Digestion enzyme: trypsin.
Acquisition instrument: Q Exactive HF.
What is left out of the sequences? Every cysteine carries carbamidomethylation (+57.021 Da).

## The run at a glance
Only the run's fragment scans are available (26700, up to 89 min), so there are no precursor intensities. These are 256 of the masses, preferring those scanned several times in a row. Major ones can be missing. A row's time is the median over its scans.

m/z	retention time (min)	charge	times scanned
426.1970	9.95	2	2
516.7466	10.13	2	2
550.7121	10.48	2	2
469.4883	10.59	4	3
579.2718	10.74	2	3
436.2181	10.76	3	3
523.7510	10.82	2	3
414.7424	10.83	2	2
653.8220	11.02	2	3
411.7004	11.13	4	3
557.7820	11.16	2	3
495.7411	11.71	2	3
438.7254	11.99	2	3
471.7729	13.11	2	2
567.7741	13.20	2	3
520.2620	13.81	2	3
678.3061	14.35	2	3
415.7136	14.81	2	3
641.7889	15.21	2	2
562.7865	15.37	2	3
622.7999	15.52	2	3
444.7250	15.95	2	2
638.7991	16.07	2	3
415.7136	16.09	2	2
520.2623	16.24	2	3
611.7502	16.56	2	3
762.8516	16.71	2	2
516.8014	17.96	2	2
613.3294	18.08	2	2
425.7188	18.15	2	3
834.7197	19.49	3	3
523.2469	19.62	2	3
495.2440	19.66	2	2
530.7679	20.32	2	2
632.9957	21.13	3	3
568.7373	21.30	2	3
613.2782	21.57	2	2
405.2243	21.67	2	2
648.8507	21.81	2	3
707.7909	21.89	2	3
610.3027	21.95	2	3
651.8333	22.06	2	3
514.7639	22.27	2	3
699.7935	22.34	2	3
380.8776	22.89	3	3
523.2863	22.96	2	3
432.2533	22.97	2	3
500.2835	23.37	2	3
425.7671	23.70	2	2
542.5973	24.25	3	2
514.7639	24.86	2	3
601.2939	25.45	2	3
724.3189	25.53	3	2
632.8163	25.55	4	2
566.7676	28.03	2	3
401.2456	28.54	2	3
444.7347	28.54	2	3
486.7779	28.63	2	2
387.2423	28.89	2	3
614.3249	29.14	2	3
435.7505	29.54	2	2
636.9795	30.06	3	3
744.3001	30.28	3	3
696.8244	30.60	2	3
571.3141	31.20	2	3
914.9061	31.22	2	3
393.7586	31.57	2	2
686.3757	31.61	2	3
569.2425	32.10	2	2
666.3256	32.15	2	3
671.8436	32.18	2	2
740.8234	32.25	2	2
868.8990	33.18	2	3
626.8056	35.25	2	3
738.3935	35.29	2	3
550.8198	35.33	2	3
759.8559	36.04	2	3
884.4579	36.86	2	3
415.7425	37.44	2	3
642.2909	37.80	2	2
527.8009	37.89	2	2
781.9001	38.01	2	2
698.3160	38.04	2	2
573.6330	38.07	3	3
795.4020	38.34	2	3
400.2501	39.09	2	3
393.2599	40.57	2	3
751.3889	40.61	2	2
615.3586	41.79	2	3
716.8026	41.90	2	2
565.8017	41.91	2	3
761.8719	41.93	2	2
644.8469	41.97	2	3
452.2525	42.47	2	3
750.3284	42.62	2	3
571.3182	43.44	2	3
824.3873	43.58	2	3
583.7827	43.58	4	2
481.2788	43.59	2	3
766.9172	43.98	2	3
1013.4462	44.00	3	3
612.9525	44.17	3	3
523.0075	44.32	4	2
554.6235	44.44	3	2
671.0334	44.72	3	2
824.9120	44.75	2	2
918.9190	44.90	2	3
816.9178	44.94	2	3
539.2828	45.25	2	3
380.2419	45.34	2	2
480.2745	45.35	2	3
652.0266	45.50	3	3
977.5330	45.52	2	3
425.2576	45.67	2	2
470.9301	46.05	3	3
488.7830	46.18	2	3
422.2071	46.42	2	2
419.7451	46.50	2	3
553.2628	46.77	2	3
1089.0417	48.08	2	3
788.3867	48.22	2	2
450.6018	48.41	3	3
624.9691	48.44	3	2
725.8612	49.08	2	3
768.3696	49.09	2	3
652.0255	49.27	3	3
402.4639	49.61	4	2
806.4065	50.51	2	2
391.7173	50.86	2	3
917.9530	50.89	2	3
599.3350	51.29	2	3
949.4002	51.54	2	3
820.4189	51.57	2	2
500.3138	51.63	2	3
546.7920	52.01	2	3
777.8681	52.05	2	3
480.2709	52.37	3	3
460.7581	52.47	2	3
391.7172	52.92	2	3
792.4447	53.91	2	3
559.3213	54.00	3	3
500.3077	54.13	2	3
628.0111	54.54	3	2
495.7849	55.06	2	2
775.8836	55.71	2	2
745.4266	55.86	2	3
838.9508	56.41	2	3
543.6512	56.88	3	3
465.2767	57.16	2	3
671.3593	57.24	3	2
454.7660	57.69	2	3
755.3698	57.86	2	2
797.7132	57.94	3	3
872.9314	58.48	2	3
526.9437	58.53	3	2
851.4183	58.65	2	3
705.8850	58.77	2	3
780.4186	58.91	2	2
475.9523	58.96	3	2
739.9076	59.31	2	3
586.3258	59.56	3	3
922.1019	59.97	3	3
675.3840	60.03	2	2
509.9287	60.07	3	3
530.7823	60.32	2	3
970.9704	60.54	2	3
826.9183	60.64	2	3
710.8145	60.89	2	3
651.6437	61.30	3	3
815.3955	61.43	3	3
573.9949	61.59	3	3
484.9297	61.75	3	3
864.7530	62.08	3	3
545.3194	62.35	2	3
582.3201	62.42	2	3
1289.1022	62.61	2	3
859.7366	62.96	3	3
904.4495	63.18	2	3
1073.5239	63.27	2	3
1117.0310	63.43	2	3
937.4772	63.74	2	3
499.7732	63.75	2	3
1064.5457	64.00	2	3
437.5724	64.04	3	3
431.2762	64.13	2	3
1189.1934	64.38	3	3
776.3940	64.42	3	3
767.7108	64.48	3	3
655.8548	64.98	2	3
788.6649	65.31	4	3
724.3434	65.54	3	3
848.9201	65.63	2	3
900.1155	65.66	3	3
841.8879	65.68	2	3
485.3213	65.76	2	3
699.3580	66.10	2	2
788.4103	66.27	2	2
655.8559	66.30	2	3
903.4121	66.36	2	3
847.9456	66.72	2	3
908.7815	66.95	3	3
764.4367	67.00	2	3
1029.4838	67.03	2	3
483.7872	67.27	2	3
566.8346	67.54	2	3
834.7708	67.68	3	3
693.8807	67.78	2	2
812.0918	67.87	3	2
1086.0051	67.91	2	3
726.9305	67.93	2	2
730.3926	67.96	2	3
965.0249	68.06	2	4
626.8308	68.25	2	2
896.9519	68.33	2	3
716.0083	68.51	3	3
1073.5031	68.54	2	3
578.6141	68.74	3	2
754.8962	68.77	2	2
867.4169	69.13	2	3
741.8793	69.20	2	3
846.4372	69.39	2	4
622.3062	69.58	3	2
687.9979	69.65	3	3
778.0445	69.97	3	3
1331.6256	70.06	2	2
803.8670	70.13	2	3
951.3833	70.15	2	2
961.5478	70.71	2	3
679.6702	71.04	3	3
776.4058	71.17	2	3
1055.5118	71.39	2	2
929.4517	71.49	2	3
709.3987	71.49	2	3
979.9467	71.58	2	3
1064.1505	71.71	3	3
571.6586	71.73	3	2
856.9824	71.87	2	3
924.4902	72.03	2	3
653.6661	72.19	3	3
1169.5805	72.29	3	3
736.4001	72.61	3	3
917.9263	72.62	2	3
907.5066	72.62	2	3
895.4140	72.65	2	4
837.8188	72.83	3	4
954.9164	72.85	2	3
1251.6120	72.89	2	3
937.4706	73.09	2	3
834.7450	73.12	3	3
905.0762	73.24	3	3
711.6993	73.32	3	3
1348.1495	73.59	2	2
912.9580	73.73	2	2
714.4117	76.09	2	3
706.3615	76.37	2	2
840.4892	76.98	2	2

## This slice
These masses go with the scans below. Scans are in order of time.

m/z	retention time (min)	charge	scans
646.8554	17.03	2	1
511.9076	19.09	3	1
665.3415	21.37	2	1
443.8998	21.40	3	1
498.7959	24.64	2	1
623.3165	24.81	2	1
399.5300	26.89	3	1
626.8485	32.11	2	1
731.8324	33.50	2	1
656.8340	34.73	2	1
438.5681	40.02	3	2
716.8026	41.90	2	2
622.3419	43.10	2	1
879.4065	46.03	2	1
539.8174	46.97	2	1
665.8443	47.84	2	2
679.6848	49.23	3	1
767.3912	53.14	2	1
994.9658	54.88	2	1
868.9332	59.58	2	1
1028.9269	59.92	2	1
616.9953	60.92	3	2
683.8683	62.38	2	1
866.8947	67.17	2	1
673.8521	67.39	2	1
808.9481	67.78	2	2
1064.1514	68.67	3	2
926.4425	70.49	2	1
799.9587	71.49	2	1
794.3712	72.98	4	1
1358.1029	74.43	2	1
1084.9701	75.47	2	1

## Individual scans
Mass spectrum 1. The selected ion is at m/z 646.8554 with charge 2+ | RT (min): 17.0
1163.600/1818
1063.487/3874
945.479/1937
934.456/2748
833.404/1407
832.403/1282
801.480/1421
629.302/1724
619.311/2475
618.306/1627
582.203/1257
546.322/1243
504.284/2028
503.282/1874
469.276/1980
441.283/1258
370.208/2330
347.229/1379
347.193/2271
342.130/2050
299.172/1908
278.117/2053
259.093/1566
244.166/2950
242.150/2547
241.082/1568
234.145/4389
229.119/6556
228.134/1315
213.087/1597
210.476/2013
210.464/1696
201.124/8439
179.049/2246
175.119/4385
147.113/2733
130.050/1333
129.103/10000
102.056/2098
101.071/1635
Proposed peptide: KTCTAAIQAISK picked at isotope +1
Conf.: 90%
Marked peaks: Q immonium 101.071, y1-H2O 129.103, y1 147.113, y2 234.145, y3 347.229, y5 546.322, y8 801.480, b9 945.479, y11 1163.600

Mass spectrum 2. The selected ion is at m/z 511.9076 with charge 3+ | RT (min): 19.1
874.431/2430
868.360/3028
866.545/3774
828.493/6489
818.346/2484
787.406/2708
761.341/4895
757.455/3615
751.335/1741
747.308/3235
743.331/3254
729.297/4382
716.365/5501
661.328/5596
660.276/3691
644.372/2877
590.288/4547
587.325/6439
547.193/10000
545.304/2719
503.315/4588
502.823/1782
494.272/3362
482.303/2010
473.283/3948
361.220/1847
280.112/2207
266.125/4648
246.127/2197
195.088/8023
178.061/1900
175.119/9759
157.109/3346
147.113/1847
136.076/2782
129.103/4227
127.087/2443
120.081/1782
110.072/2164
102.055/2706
Proposed peptide: RCDDLSAENGQLR
Conf.: 99%
Marked peaks: E immonium 102.055, y1-H2O 157.109, y1 175.119, y4 473.283, b4 547.193, y5 587.325, b5 660.276, y6 716.365, b6-H2O 729.297, b6 747.308, y7 787.406, b7 818.346, y8 874.431

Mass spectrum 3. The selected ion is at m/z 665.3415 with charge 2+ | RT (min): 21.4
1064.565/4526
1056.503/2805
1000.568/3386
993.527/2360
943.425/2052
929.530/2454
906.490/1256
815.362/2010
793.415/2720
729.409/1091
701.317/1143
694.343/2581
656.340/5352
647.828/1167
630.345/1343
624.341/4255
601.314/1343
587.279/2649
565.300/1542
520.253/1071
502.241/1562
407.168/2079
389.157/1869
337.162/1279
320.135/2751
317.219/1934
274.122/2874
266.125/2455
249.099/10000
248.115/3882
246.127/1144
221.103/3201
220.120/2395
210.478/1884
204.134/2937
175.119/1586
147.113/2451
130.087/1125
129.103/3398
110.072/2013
Proposed peptide: QHASLVETM[Oxidation]LGK
Conf.: 99%
Marked peaks: H immonium 110.072, y1-H2O 129.103, y1-NH3 130.087, y1 147.113, y2 204.134, b2-H2O 248.115, b2-NH3 249.099, b2 266.125, y3 317.219, b3-NH3 320.135, b3 337.162, b4-NH3 407.168, b5-NH3 520.253, y5 565.300, y11^2 601.314, y6-CH4SO 630.345, precursor-H2O^2 656.340, y6 694.343, y7-CH4SO 729.409, y7 793.415, y8 906.490, y9-CH4SO 929.530, y9 993.527, y10-CH4SO 1000.568, y10 1064.565

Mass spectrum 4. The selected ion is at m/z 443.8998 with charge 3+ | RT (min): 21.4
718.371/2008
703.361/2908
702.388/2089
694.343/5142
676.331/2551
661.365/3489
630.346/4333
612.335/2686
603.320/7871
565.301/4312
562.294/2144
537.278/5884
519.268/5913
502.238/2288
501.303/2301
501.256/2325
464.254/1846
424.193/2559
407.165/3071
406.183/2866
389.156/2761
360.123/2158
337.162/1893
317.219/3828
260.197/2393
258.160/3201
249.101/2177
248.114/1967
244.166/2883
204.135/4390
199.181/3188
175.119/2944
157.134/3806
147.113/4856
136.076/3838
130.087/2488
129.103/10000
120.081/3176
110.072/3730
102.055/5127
The same neutral mass as scan 3, at another charge and at about the same time. Recurring here: scan 3's b3, y1, y2, y3, y5 and y6.
Proposed peptide: QHASLVETM[Oxidation]LGK
Conf.: 99%
Marked peaks: E immonium 102.055, H immonium 110.072, y1-H2O 129.103, y1-NH3 130.087, y1 147.113, y2 204.135, b2-H2O 248.114, b2-NH3 249.101, y3 317.219, b3 337.162, b4-H2O 406.183, b4-NH3 407.165, b4 424.193, y4 464.254, y5-CH4SO 501.303, b5-H2O 519.268, b5 537.278, y5 565.301, y6-CH4SO 630.346, y6-H2O 676.331, y6 694.343

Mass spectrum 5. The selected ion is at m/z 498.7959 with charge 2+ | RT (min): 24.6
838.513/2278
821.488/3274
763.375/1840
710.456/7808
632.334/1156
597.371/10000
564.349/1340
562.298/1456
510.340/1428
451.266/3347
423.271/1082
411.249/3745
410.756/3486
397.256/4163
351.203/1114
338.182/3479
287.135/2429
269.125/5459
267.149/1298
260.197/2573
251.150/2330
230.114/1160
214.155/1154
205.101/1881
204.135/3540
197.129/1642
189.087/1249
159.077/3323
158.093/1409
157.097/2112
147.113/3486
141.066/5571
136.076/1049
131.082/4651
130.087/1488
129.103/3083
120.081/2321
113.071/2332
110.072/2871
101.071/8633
Proposed peptide: GTQISLHLK
Conf.: 99%
Marked peaks: Q immonium 101.071, H immonium 110.072, y1-H2O 129.103, y1-NH3 130.087, a2 131.082, b2-H2O 141.066, y1 147.113, b2 159.077, internal TQ 230.114, internal LH 251.150, y2 260.197, b3-H2O 269.125, b3 287.135, internal SLH 338.182, y3 397.256, y7-H2O^2 410.756, y7-NH3^2 411.249, internal ISLH 451.266, y4 510.340, y5 597.371, y6 710.456, y7-NH3 821.488, y7 838.513

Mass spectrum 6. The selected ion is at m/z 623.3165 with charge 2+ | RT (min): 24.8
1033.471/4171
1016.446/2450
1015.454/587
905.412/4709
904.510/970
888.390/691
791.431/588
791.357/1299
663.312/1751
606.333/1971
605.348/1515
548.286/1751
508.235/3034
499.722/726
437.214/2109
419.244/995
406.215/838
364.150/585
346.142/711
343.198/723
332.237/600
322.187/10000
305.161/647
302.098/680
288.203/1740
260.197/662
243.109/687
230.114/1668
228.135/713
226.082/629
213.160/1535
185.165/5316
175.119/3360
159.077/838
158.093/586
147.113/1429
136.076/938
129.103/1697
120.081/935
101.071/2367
Proposed peptide: LVQNQDEMLR
Conf.: 99%
Marked peaks: Q immonium 101.071, y1-NH3 158.093, y1 175.119, a2 185.165, b2 213.160, internal VQ 228.135, internal QN 243.109, y2 288.203, y3 419.244, y8-H2O^2 508.235, y4 548.286, y5 663.312, y7-NH3 888.390, y7 905.412, y8-H2O 1015.454, y8-NH3 1016.446, y8 1033.471

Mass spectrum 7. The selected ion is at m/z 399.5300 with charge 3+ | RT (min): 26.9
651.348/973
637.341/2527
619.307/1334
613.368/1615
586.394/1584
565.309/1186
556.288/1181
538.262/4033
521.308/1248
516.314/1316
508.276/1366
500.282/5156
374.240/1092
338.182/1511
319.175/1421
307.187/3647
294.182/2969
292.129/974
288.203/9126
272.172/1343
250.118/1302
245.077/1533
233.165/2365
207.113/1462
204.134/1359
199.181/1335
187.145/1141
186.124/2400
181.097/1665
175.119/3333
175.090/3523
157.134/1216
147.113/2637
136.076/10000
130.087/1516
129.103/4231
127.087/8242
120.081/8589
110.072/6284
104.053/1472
Proposed peptide: AMDEIHPDLR
Conf.: 90%
Marked peaks: M immonium 104.053, H immonium 110.072, a2 175.090, y1 175.119, y2 288.203, y5^2 319.175, y4 500.282, y5 637.341

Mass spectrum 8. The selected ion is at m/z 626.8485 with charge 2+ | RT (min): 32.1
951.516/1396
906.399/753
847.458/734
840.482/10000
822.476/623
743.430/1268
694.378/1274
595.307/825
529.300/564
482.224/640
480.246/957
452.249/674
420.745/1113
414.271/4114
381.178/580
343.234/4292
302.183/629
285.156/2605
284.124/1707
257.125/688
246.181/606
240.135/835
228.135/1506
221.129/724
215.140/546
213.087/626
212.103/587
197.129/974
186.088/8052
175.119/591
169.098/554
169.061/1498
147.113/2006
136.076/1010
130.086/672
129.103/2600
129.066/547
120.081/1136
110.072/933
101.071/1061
Proposed peptide: GQVQPPATDLVK
Conf.: 99%
Marked peaks: Q immonium 101.071, y1-H2O 129.103, y1-NH3 130.086, y1 147.113, b2-NH3 169.061, internal PA 169.098, b2 186.088, internal QV 228.135, y2 246.181, b3 285.156, y8^2 420.745, internal PPATD 482.224, internal PPATDL 595.307, y7 743.430, y8-H2O 822.476, y8 840.482, y9-NH3 951.516

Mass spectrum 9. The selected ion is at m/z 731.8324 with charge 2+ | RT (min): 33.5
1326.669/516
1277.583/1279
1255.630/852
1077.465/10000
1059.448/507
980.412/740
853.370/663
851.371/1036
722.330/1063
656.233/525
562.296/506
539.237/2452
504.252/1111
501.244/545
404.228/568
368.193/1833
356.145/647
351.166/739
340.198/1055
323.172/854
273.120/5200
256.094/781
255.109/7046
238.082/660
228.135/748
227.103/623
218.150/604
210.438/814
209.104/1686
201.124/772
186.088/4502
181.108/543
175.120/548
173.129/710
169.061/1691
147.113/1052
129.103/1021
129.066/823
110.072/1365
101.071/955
Proposed peptide: GQSLPEECGTWAK
Conf.: 99%
Marked peaks: Q immonium 101.071, y1-H2O 129.103, y1 147.113, b2-NH3 169.061, b2 186.088, y2-NH3 201.124, y2 218.150, internal PE 227.103, b3-H2O 255.109, b3-NH3 256.094, b3 273.120, internal PEE 356.145, b4-H2O 368.193, y3 404.228, y9^2 539.237, y5 562.296, y6 722.330, y7 851.371, y8 980.412, b10 1059.448, y9 1077.465, y11 1277.583

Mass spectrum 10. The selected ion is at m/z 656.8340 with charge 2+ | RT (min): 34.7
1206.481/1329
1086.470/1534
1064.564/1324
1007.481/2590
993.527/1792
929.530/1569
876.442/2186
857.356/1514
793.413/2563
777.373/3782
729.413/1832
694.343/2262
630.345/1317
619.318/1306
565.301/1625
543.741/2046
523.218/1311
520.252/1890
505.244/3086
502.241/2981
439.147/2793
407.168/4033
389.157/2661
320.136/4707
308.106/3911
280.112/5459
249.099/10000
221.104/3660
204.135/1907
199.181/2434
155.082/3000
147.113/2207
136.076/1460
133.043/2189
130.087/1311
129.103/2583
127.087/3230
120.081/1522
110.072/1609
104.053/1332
Against scan 3, this peptide measures about 17.02 Da lighter. Shared peaks include scan 3's y1, y2, y5, y6, y7, y9 and y10.
Proposed peptide: [Gln->pyro-Glu]-QHASLVETM[Oxidation]LGK
Conf.: 99%
Marked peaks: M immonium 104.053, H immonium 110.072, y1-H2O 129.103, y1-NH3 130.087, y1 147.113, y2 204.135, a2 221.104, b2 249.099, b3 320.136, b4-H2O 389.157, b4 407.168, b5-H2O 502.241, b5 520.252, y5 565.301, b6 619.318, y6-CH4SO 630.345, y6 694.343, y7-CH4SO 729.413, y7 793.413, y9-CH4SO 929.530, y9 993.527, y10 1064.564

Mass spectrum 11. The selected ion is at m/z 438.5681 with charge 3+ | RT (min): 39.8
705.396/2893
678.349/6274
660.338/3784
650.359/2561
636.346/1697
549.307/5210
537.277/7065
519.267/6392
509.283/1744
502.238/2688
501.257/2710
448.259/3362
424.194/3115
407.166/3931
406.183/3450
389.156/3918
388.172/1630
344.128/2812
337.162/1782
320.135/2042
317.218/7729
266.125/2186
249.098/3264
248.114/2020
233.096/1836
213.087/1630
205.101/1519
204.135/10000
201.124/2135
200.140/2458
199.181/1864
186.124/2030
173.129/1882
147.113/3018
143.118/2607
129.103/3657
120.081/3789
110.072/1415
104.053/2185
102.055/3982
Against scan 3, this peptide measures about 15.99 Da lighter. The peaks in common include scan 3's b2, b3, y1, y2 and y3. Shifted by that mass: scan 3's y5 to 549.307, y6 to 678.349.
Proposed peptide: QHASLVETMLGK
Conf.: 99%
Marked peaks: E immonium 102.055, M immonium 104.053, H immonium 110.072, y1-H2O 129.103, y1 147.113, internal SL-CO 173.129, y2-H2O 186.124, internal SL 201.124, y2 204.135, internal TM-CO 205.101, internal TM 233.096, b2-H2O 248.114, b2-NH3 249.098, b2 266.125, y3 317.218, b3-NH3 320.135, b3 337.162, b4-H2O 406.183, b4-NH3 407.166, b4 424.194, y4 448.259, a5 509.283, b5-H2O 519.267, b5 537.277, y5 549.307, b6 636.346, y6-H2O 660.338, y6 678.349

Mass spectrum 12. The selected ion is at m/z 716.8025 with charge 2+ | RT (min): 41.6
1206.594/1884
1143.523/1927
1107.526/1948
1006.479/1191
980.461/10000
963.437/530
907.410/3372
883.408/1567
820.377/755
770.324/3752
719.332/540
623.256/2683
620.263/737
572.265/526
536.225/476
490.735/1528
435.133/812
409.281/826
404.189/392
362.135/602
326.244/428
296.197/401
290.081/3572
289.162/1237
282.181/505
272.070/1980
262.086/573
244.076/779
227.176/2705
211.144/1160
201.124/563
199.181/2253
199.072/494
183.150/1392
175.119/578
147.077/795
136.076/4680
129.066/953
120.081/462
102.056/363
Proposed peptide: ECYPLFSCSNR
Conf.: 99%
Marked peaks: a1 102.056, F immonium 120.081, Y immonium 136.076, y1 175.119, internal PL-CO 183.150, internal PL 211.144, a2 262.086, b2-H2O 272.070, y2 289.162, b2 290.081, b3-H2O 435.133, y8^2 490.735, y4 536.225, y9^2 572.265, y5 623.256, y6 770.324, y7 883.408, y8-NH3 963.437, y8 980.461, y9 1143.523

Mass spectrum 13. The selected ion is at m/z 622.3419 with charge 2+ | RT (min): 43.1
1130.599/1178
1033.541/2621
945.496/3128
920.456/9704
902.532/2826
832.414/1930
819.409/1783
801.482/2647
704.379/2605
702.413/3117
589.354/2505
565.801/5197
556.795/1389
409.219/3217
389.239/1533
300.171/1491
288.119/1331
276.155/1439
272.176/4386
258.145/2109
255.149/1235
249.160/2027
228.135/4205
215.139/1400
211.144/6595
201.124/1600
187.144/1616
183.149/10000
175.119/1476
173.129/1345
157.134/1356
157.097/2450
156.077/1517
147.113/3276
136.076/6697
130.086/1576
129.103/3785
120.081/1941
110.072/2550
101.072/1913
Proposed peptide: IPLTDN[Deamidated]SIIEK
Conf.: 99%
Marked peaks: y1-H2O 129.103, y1-NH3 130.086, y1 147.113, internal SI-CO 173.129, a2 183.149, internal LT-CO 187.144, internal SI 201.124, b2 211.144, internal LT 215.139, y2-H2O 258.145, y2 276.155, y3 389.239, y10-H2O^2 556.795, y10^2 565.801, y5 589.354, y6 704.379, y7 819.409, y8 920.456, y9 1033.541, y10 1130.599

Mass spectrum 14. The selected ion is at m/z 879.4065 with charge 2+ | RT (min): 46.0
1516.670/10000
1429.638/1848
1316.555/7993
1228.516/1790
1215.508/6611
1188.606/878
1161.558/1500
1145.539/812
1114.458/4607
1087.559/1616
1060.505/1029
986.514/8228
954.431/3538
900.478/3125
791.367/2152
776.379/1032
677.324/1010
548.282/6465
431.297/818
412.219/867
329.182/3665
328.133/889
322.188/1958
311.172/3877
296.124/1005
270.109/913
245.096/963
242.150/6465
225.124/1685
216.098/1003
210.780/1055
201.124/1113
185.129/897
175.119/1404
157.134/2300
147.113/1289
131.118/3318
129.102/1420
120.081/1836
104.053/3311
Proposed peptide: IQSLTTCYNEPEFR
Conf.: 99%
Marked peaks: F immonium 120.081, y1 175.119, internal SL 201.124, internal QS 216.098, b2-NH3 225.124, b2 242.150, b3-H2O 311.172, y2 322.188, b3 329.182, y4 548.282, y5 677.324, y6 791.367, y7 954.431, y8 1114.458, y9 1215.508, y10 1316.555, y11 1429.638, y12 1516.670

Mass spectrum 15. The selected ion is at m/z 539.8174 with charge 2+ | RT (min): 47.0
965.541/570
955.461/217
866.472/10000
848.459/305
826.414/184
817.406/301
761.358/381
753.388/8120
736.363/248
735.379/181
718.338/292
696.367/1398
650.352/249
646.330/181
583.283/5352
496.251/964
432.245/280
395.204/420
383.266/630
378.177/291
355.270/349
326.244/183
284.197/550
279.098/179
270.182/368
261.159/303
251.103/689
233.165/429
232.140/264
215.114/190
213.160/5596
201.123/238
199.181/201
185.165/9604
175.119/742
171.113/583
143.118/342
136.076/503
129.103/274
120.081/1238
Proposed peptide: LVLGISTYGR
Conf.: 85%
Also possible: IVLGISTYGR (10%)
These differ only by I and L, which have the same mass.
Marked peaks for the first candidate: Y immonium 136.076, internal LG-CO 143.118, internal LG 171.113, y1 175.119, a2 185.165, internal IS 201.123, b2 213.160, y2-NH3 215.114, y2 232.140, internal VLG 270.182, internal LGI 284.197, b3 326.244, a4 355.270, y3-NH3 378.177, b4 383.266, y3 395.204, y4 496.251, y5 583.283, y6 696.367, y7-H2O 735.379, y7-NH3 736.363, y7 753.388, y8-H2O 848.459, y8 866.472, y9 965.541

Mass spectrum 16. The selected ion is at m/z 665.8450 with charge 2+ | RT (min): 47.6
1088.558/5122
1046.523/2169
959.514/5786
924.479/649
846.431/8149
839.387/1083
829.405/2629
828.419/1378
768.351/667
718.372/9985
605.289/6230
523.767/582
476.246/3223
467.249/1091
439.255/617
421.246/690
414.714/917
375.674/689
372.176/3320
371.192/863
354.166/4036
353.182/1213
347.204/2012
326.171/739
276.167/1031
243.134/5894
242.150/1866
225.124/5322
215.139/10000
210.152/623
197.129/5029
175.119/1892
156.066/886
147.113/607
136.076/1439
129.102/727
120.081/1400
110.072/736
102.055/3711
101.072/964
Proposed peptide: ELELQLEEATR
Conf.: 99%
Marked peaks: Q immonium 101.072, a1 102.055, y1 175.119, a2 215.139, b2-H2O 225.124, internal LQ 242.150, b2 243.134, y2 276.167, y3 347.204, internal ELQ-H2O 353.182, b3-H2O 354.166, internal ELQ 371.192, b3 372.176, y7-H2O^2 414.714, b4-H2O 467.249, y4 476.246, y5 605.289, y6 718.372, y7-H2O 828.419, y7-NH3 829.405, y7 846.431, y8 959.514, y9 1088.558

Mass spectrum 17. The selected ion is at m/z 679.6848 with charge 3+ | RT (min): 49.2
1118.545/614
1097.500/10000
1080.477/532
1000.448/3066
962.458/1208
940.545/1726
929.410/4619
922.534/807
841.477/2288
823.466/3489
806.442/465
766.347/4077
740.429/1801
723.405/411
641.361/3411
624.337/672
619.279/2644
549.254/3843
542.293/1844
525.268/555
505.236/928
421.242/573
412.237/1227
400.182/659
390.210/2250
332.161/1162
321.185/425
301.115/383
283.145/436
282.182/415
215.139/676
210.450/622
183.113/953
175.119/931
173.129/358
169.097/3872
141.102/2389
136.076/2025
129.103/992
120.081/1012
Proposed peptide: LVNNSVITVPAYFNDSQR
Conf.: 95%
Marked peaks: F immonium 120.081, Y immonium 136.076, internal PA-CO 141.102, internal PA 169.097, y1 175.119, internal IT 215.139, internal PAY 332.161, y3 390.210, y4 505.236, y9^2 549.254, y5 619.279, b7-NH3 723.405, b7 740.429, y6 766.347, b8-H2O 823.466, b8 841.477, b9-H2O 922.534, y7 929.410, b9 940.545, y8 1000.448, y9-NH3 1080.477, y9 1097.500

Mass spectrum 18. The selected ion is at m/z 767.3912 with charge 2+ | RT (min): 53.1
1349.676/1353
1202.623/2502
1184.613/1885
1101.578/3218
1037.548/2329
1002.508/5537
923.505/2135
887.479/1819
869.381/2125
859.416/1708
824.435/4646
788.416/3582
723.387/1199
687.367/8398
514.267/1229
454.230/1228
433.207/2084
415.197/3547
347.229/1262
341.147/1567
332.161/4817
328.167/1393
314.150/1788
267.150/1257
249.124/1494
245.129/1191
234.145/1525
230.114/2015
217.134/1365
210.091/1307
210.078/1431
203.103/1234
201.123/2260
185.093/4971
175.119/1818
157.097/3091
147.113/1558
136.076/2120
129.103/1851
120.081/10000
Proposed peptide: SPFTVDVTPGADLSK
Conf.: 99%
Marked peaks: F immonium 120.081, y1-H2O 129.103, y1 147.113, a2 157.097, b2 185.093, internal TV 201.123, internal PF-CO 217.134, y2 234.145, internal PF 245.129, internal FT 249.124, b3-H2O 314.150, b3 332.161, internal PGAD 341.147, y3 347.229, b4-H2O 415.197, b4 433.207, internal PGADL 454.230, b5-H2O 514.267, y7 687.367, y8 788.416, y9 887.479, y10 1002.508, y11 1101.578, y12-H2O 1184.613, y12 1202.623

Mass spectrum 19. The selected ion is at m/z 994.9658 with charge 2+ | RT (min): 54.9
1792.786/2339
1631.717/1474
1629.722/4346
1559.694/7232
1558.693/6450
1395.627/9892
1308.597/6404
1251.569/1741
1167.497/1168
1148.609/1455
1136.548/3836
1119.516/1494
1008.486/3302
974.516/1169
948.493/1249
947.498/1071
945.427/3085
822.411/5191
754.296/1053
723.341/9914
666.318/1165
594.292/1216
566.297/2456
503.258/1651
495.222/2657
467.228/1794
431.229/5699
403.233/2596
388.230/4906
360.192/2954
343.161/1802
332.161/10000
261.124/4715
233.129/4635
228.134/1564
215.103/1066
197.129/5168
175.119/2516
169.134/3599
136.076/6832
Proposed peptide: VPYAYSGDQWVGYDNVR
Conf.: 99%
Marked peaks: Y immonium 136.076, a2 169.134, y1 175.119, b2 197.129, internal PY-CO 233.129, internal PY 261.124, internal PYA 332.161, b3 360.192, y3 388.230, a4 403.233, b4 431.229, internal PYAY 495.222, y4 503.258, a5 566.297, b5 594.292, y5 666.318, y6 723.341, y7 822.411, y16^2 945.427, y8 1008.486, y9-NH3 1119.516, y9 1136.548, y10 1251.569, y11 1308.597, y12 1395.627, y13 1558.693, y13 M+1 1559.694, y14 1629.722, y15 1792.786

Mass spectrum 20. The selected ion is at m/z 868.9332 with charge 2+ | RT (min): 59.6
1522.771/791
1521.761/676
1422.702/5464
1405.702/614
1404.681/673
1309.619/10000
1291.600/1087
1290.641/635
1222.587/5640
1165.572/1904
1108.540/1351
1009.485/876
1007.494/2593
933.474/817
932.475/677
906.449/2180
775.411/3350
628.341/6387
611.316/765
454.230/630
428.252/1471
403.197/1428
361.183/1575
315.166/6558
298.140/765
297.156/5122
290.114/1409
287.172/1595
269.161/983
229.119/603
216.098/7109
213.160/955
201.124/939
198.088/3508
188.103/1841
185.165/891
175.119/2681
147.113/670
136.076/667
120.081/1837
Proposed peptide: NTVLSGGTTMFPGIADR
Conf.: 99%
Marked peaks: F immonium 120.081, y1 175.119, internal VL-CO 185.165, a2 188.103, b2-H2O 198.088, internal TV 201.124, internal VL 213.160, b2 216.098, a3 287.172, b3-H2O 297.156, b3-NH3 298.140, b3 315.166, y3 361.183, b4 428.252, internal PGIAD 454.230, b7-H2O 611.316, y6 628.341, y7 775.411, y8 906.449, y9 1007.494, y10 1108.540, y11 1165.572, y12 1222.587, y13-H2O 1291.600, y13 1309.619, y14-H2O 1404.681, y14 1422.702, y15 1521.761, y15 M+1 1522.771

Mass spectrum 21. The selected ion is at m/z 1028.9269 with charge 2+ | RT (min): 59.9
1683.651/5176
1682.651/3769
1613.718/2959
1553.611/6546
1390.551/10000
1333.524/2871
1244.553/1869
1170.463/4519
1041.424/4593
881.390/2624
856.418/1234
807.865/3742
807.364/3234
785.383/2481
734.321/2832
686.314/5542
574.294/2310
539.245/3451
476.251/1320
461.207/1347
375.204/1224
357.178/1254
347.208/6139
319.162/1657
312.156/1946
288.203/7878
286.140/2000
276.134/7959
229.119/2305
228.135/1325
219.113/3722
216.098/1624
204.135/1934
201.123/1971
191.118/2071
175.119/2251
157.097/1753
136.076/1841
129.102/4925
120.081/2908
Proposed peptide: FAGVEYGYECFCGNDLR
Conf.: 99%
Marked peaks: F immonium 120.081, internal GV-CO 129.102, Y immonium 136.076, internal GV 157.097, y1 175.119, a2 191.118, internal VE-CO 201.123, b2 219.113, internal AGV 228.135, internal VE 229.119, b3 276.134, internal GVE 286.140, y2 288.203, a4 347.208, internal AGVE 357.178, b4 375.204, y5 574.294, y6 734.321, y7 881.390, y8 1041.424, y9 1170.463, y10 1333.524, y11 1390.551, y12 1553.611, y13 1682.651, y13 M+1 1683.651

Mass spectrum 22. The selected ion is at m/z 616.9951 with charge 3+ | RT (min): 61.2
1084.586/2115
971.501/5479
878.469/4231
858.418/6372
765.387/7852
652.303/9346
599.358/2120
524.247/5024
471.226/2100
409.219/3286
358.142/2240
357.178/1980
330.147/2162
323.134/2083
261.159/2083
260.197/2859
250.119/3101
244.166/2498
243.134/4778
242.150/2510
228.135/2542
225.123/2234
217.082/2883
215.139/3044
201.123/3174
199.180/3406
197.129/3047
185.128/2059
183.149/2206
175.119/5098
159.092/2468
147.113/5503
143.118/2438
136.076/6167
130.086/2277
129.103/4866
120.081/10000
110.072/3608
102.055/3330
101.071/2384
Proposed peptide: QLTKEEELLLQDFSR
Conf.: 99%
Marked peaks: a1 101.071, E immonium 102.055, F immonium 120.081, y1 175.119, internal LT-H2O 197.129, internal LT 215.139, b2-NH3 225.123, b2 242.150, internal EL 243.134, internal LQD 357.178, y3 409.219, y4 524.247, y5 652.303, y6 765.387, b7 858.418, y7 878.469, b8 971.501, b9 1084.586

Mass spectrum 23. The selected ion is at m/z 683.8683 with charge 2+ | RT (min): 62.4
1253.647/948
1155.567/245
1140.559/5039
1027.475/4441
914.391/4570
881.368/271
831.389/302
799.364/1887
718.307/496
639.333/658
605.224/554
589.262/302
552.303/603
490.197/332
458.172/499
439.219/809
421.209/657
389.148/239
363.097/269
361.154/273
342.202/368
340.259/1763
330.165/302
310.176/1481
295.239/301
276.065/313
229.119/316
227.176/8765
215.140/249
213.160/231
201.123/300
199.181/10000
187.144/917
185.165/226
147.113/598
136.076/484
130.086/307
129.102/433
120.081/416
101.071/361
Proposed peptide: ILLLDCSLEYK
Conf.: 99%
Marked peaks: y1-H2O 129.102, y1-NH3 130.086, Y immonium 136.076, y1 147.113, a2 199.181, internal SL 201.123, b2 227.176, internal LD 229.119, internal DC 276.065, y2 310.176, internal SLE 330.165, b3 340.259, internal LLD 342.202, internal CSL 361.154, internal DCS 363.097, internal LDC 389.148, y3-H2O 421.209, y3 439.219, internal CSLE 490.197, y4 552.303, y5 639.333, y6 799.364, y7 914.391, y8 1027.475, y9 1140.559, y10 1253.647

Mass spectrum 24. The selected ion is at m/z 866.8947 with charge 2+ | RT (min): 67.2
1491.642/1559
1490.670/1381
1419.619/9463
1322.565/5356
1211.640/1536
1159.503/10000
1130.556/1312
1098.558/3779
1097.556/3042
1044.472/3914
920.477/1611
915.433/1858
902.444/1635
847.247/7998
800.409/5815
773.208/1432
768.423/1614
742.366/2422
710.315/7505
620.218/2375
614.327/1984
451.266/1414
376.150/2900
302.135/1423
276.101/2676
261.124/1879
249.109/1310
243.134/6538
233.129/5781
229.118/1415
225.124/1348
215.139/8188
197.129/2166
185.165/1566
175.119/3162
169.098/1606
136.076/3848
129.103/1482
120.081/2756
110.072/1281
Proposed peptide: ELAPYDEDWYYIR
Conf.: 99%
Marked peaks: Y immonium 136.076, internal AP 169.098, y1 175.119, a2 215.139, b2-H2O 225.124, internal PY-CO 233.129, b2 243.134, internal PY 261.124, internal PYD 376.150, y3 451.266, y4 614.327, internal PYDED 620.218, y10^2 710.315, y5 800.409, y6 915.433, y7 1044.472, y8 1159.503, y9 1322.565, y10 1419.619, y11 1490.670

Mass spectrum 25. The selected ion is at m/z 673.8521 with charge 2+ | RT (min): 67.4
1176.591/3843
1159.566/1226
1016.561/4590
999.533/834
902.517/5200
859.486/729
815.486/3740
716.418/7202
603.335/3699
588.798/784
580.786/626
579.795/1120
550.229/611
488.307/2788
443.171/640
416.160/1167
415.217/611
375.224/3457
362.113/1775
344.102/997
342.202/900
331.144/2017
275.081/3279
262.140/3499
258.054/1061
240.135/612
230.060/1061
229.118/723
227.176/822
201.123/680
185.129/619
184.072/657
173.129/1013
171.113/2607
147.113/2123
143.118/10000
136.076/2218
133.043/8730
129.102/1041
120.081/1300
Proposed peptide: GICNSVLDILDK
Conf.: 99%
Marked peaks: y1-H2O 129.102, C(cam) immonium 133.043, a2 143.118, y1 147.113, b2 171.113, internal LD-CO 201.123, internal IL 227.176, internal LD 229.118, y2 262.140, internal CN 275.081, b3 331.144, internal LDI 342.202, internal CNS-H2O 344.102, internal CNS 362.113, y3 375.224, internal SVLD 415.217, y4 488.307, y10-H2O^2 579.795, y10^2 588.798, y5 603.335, y6 716.418, y7 815.486, y8 902.517, y9-NH3 999.533, y9 1016.561, y10-NH3 1159.566, y10 1176.591

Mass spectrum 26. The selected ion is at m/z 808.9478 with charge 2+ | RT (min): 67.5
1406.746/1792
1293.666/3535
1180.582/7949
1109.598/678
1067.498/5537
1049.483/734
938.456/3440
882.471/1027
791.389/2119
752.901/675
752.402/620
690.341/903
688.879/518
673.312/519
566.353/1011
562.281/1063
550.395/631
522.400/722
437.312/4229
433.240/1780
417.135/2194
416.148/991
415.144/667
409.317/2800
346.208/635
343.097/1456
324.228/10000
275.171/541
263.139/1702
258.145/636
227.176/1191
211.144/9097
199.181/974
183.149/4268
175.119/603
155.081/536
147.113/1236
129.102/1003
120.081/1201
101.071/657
Proposed peptide: LPLIIEFTQESAQK
Conf.: 99%
Marked peaks: Q immonium 101.071, F immonium 120.081, y1-H2O 129.102, y1 147.113, a2 183.149, internal LI-CO 199.181, b2 211.144, internal LI 227.176, y2-NH3 258.145, y2 275.171, b3 324.228, y3 346.208, a4 409.317, y4 433.240, b4 437.312, a5 522.400, b5 550.395, y5 562.281, internal PLIIE 566.353, y6-NH3 673.312, y6 690.341, y13^2 752.402, y13^2 M+1 752.901, y7 791.389, y8 938.456, y9-H2O 1049.483, y9 1067.498, y10 1180.582, y11 1293.666, y12 1406.746

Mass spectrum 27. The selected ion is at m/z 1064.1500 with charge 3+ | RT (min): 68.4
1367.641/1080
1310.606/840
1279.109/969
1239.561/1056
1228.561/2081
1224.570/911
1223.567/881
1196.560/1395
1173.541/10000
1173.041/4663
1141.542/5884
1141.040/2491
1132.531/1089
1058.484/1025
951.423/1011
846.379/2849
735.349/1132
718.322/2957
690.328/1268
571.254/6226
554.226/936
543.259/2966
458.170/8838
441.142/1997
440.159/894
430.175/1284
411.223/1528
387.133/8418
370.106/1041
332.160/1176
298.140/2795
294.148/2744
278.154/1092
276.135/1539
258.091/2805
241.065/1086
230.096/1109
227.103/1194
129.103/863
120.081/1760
Proposed peptide: CPESLFQPSFLGMESAGIHETTYNSIM[Oxidation]K
Conf.: 40%
Also possible: CPESLFQPSFLGM[Oxidation]ESAGIHETTYNSIMK (20%)
Too few site-determining ions to place the modification firmly.
Marked peaks for the first candidate: F immonium 120.081, y1-H2O 129.103, a2 230.096, b2 258.091, y2 294.148, b3 387.133, precursor-NH3^3 1058.484, y10 1239.561

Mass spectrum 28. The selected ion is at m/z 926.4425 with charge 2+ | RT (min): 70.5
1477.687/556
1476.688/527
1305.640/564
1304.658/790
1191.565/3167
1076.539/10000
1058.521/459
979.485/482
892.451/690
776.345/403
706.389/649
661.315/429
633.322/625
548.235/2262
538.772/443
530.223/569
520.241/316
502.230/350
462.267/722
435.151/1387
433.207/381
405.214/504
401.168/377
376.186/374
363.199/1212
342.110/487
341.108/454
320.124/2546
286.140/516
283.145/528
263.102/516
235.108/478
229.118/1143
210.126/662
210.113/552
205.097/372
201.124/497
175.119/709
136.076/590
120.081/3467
Proposed peptide: LDFGDIDPSGEMIVSTR
Conf.: 99%
Marked peaks: F immonium 120.081, y1 175.119, a2 201.124, internal FG 205.097, b2 229.118, internal DF-CO 235.108, internal DF 263.102, internal GDI 286.140, internal DFG 320.124, y3 363.199, b3 376.186, internal GDID 401.168, a4 405.214, b4 433.207, internal DFGD 435.151, y4 462.267, a5 520.241, b5-H2O 530.223, y10^2 538.772, b5 548.235, a6 633.322, b6 661.315, y6 706.389, b7 776.345, y8 892.451, y9 979.485, y10-H2O 1058.521, y10 1076.539, y11 1191.565, y12 1304.658, y14 1476.688, y14 M+1 1477.687

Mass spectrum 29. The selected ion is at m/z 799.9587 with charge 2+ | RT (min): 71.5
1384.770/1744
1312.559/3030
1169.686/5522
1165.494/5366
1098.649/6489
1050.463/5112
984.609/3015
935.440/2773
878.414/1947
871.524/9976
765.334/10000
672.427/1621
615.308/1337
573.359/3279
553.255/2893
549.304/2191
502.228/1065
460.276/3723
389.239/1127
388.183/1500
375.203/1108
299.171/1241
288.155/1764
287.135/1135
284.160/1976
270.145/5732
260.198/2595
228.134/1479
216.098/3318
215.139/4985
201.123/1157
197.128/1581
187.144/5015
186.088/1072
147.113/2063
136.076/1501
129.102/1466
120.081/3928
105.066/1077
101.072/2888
Proposed peptide: LTSQANIAQVLAELK
Conf.: 99%
Marked peaks: Q immonium 101.072, y1-H2O 129.102, y1 147.113, internal AN 186.088, a2 187.144, b2-H2O 197.128, b2 215.139, internal SQ 216.098, internal NI 228.134, y2 260.198, b3-H2O 284.160, internal SQA 287.135, internal ANI 299.171, internal TSQA 388.183, y3 389.239, y4 460.276, y5 573.359, b6 615.308, y6 672.427, y8 871.524, y9 984.609, y10 1098.649, y11 1169.686, y13 1384.770

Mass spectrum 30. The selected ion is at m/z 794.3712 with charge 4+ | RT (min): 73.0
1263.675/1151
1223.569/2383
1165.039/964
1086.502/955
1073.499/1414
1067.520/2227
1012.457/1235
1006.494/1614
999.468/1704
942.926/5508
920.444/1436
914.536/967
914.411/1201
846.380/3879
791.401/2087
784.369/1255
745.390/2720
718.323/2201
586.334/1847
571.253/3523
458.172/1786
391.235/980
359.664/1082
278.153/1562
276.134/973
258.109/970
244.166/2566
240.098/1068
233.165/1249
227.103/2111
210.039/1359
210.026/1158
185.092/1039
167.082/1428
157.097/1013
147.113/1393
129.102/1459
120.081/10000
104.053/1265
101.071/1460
Proposed peptide: CPESLFQPSFLGMESAGIHETTYNSIMK
Conf.: 60%
Marked peaks: Q immonium 101.071, M immonium 104.053, F immonium 120.081, y1-H2O 129.102, y1 147.113, y2 278.153, y3 391.235, y9 1086.502, y10 1223.569

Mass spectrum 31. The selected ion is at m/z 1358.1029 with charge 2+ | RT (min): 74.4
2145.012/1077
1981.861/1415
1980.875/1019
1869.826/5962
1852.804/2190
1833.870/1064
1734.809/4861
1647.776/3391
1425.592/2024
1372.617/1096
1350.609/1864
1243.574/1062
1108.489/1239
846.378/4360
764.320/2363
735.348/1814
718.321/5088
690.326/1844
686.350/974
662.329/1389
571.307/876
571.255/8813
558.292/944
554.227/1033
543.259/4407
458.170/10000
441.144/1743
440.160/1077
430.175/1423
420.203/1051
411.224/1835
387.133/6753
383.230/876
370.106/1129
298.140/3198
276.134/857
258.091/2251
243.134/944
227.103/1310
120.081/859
Proposed peptide: CPEAM[Oxidation]LQPSFLGMESSGLHETTYN
Conf.: 55%
Also possible: CPEALM[Oxidation]QPSFLGMESSGLHETTYN (35%)
Two adjacent residues could be the other way round.
Marked peaks for the first candidate: F immonium 120.081, b2 258.091, internal PEA 298.140, b3 387.133, a4 430.175, b4-H2O 440.160, b4 458.170, y6 764.320, y10 1108.489, y13 1425.592, y17-NH3 1852.804, y17 1869.826, y18-NH3 1980.875

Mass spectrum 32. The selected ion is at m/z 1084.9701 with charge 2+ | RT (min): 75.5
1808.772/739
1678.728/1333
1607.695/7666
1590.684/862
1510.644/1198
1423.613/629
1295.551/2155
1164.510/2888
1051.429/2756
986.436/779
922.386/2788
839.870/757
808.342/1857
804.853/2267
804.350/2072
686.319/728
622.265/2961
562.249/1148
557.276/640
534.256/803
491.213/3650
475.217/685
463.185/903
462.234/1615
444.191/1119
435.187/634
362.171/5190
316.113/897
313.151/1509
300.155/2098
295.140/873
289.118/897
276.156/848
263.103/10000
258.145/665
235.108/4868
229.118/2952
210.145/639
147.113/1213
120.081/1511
Proposed peptide: DFVEAPSQMLENWCWEK
Conf.: 99%
Marked peaks: F immonium 120.081, y1 147.113, internal VE 229.118, a2 235.108, y2-H2O 258.145, b2 263.103, y2 276.156, internal PSQ-H2O 295.140, internal VEA 300.155, internal PSQ 313.151, b3 362.171, internal PSQM 444.191, y3 462.234, b4 491.213, a5 534.256, internal PSQML 557.276, b5 562.249, y4 622.265, internal PSQMLE 686.319, y12^2 804.350, y12^2 M+1 804.853, y5 808.342, y13^2 839.870, y6 922.386, y7 1051.429, y8 1164.510, y9 1295.551, y10 1423.613, y11 1510.644, y12 1607.695, y13 1678.728

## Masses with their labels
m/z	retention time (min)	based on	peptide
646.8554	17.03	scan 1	KTCTAAIQAISK picked at isotope +1
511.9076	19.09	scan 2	RCDDLSAENGQLR
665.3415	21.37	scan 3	QHASLVETM[Oxidation]LGK
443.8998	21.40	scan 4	QHASLVETM[Oxidation]LGK
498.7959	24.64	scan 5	GTQISLHLK
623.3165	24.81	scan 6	LVQNQDEMLR
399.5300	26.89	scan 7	AMDEIHPDLR
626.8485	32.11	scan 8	GQVQPPATDLVK
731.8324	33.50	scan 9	GQSLPEECGTWAK
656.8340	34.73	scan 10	[Gln->pyro-Glu]-QHASLVETM[Oxidation]LGK
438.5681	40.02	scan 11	QHASLVETMLGK
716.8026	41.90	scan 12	ECYPLFSCSNR
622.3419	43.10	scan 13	IPLTDN[Deamidated]SIIEK
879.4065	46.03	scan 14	IQSLTTCYNEPEFR
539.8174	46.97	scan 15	LVLGISTYGR
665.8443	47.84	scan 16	ELELQLEEATR
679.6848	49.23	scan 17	LVNNSVITVPAYFNDSQR
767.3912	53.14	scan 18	SPFTVDVTPGADLSK
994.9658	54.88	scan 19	VPYAYSGDQWVGYDNVR
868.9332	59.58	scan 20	NTVLSGGTTMFPGIADR
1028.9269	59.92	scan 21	FAGVEYGYECFCGNDLR
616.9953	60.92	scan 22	QLTKEEELLLQDFSR
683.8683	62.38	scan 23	ILLLDCSLEYK
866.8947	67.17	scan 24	ELAPYDEDWYYIR
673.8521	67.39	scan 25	GICNSVLDILDK
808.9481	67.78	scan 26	LPLIIEFTQESAQK
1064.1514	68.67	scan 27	CPESLFQPSFLGMESAGIHETTYNSIM[Oxidation]K (only a guess)
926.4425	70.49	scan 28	LDFGDIDPSGEMIVSTR
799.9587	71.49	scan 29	LTSQANIAQVLAELK
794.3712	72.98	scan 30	CPESLFQPSFLGMESAGIHETTYNSIMK (uncertain)
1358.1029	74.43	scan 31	CPEAM[Oxidation]LQPSFLGMESSGLHETTYN (uncertain)
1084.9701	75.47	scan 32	DFVEAPSQMLENWCWEK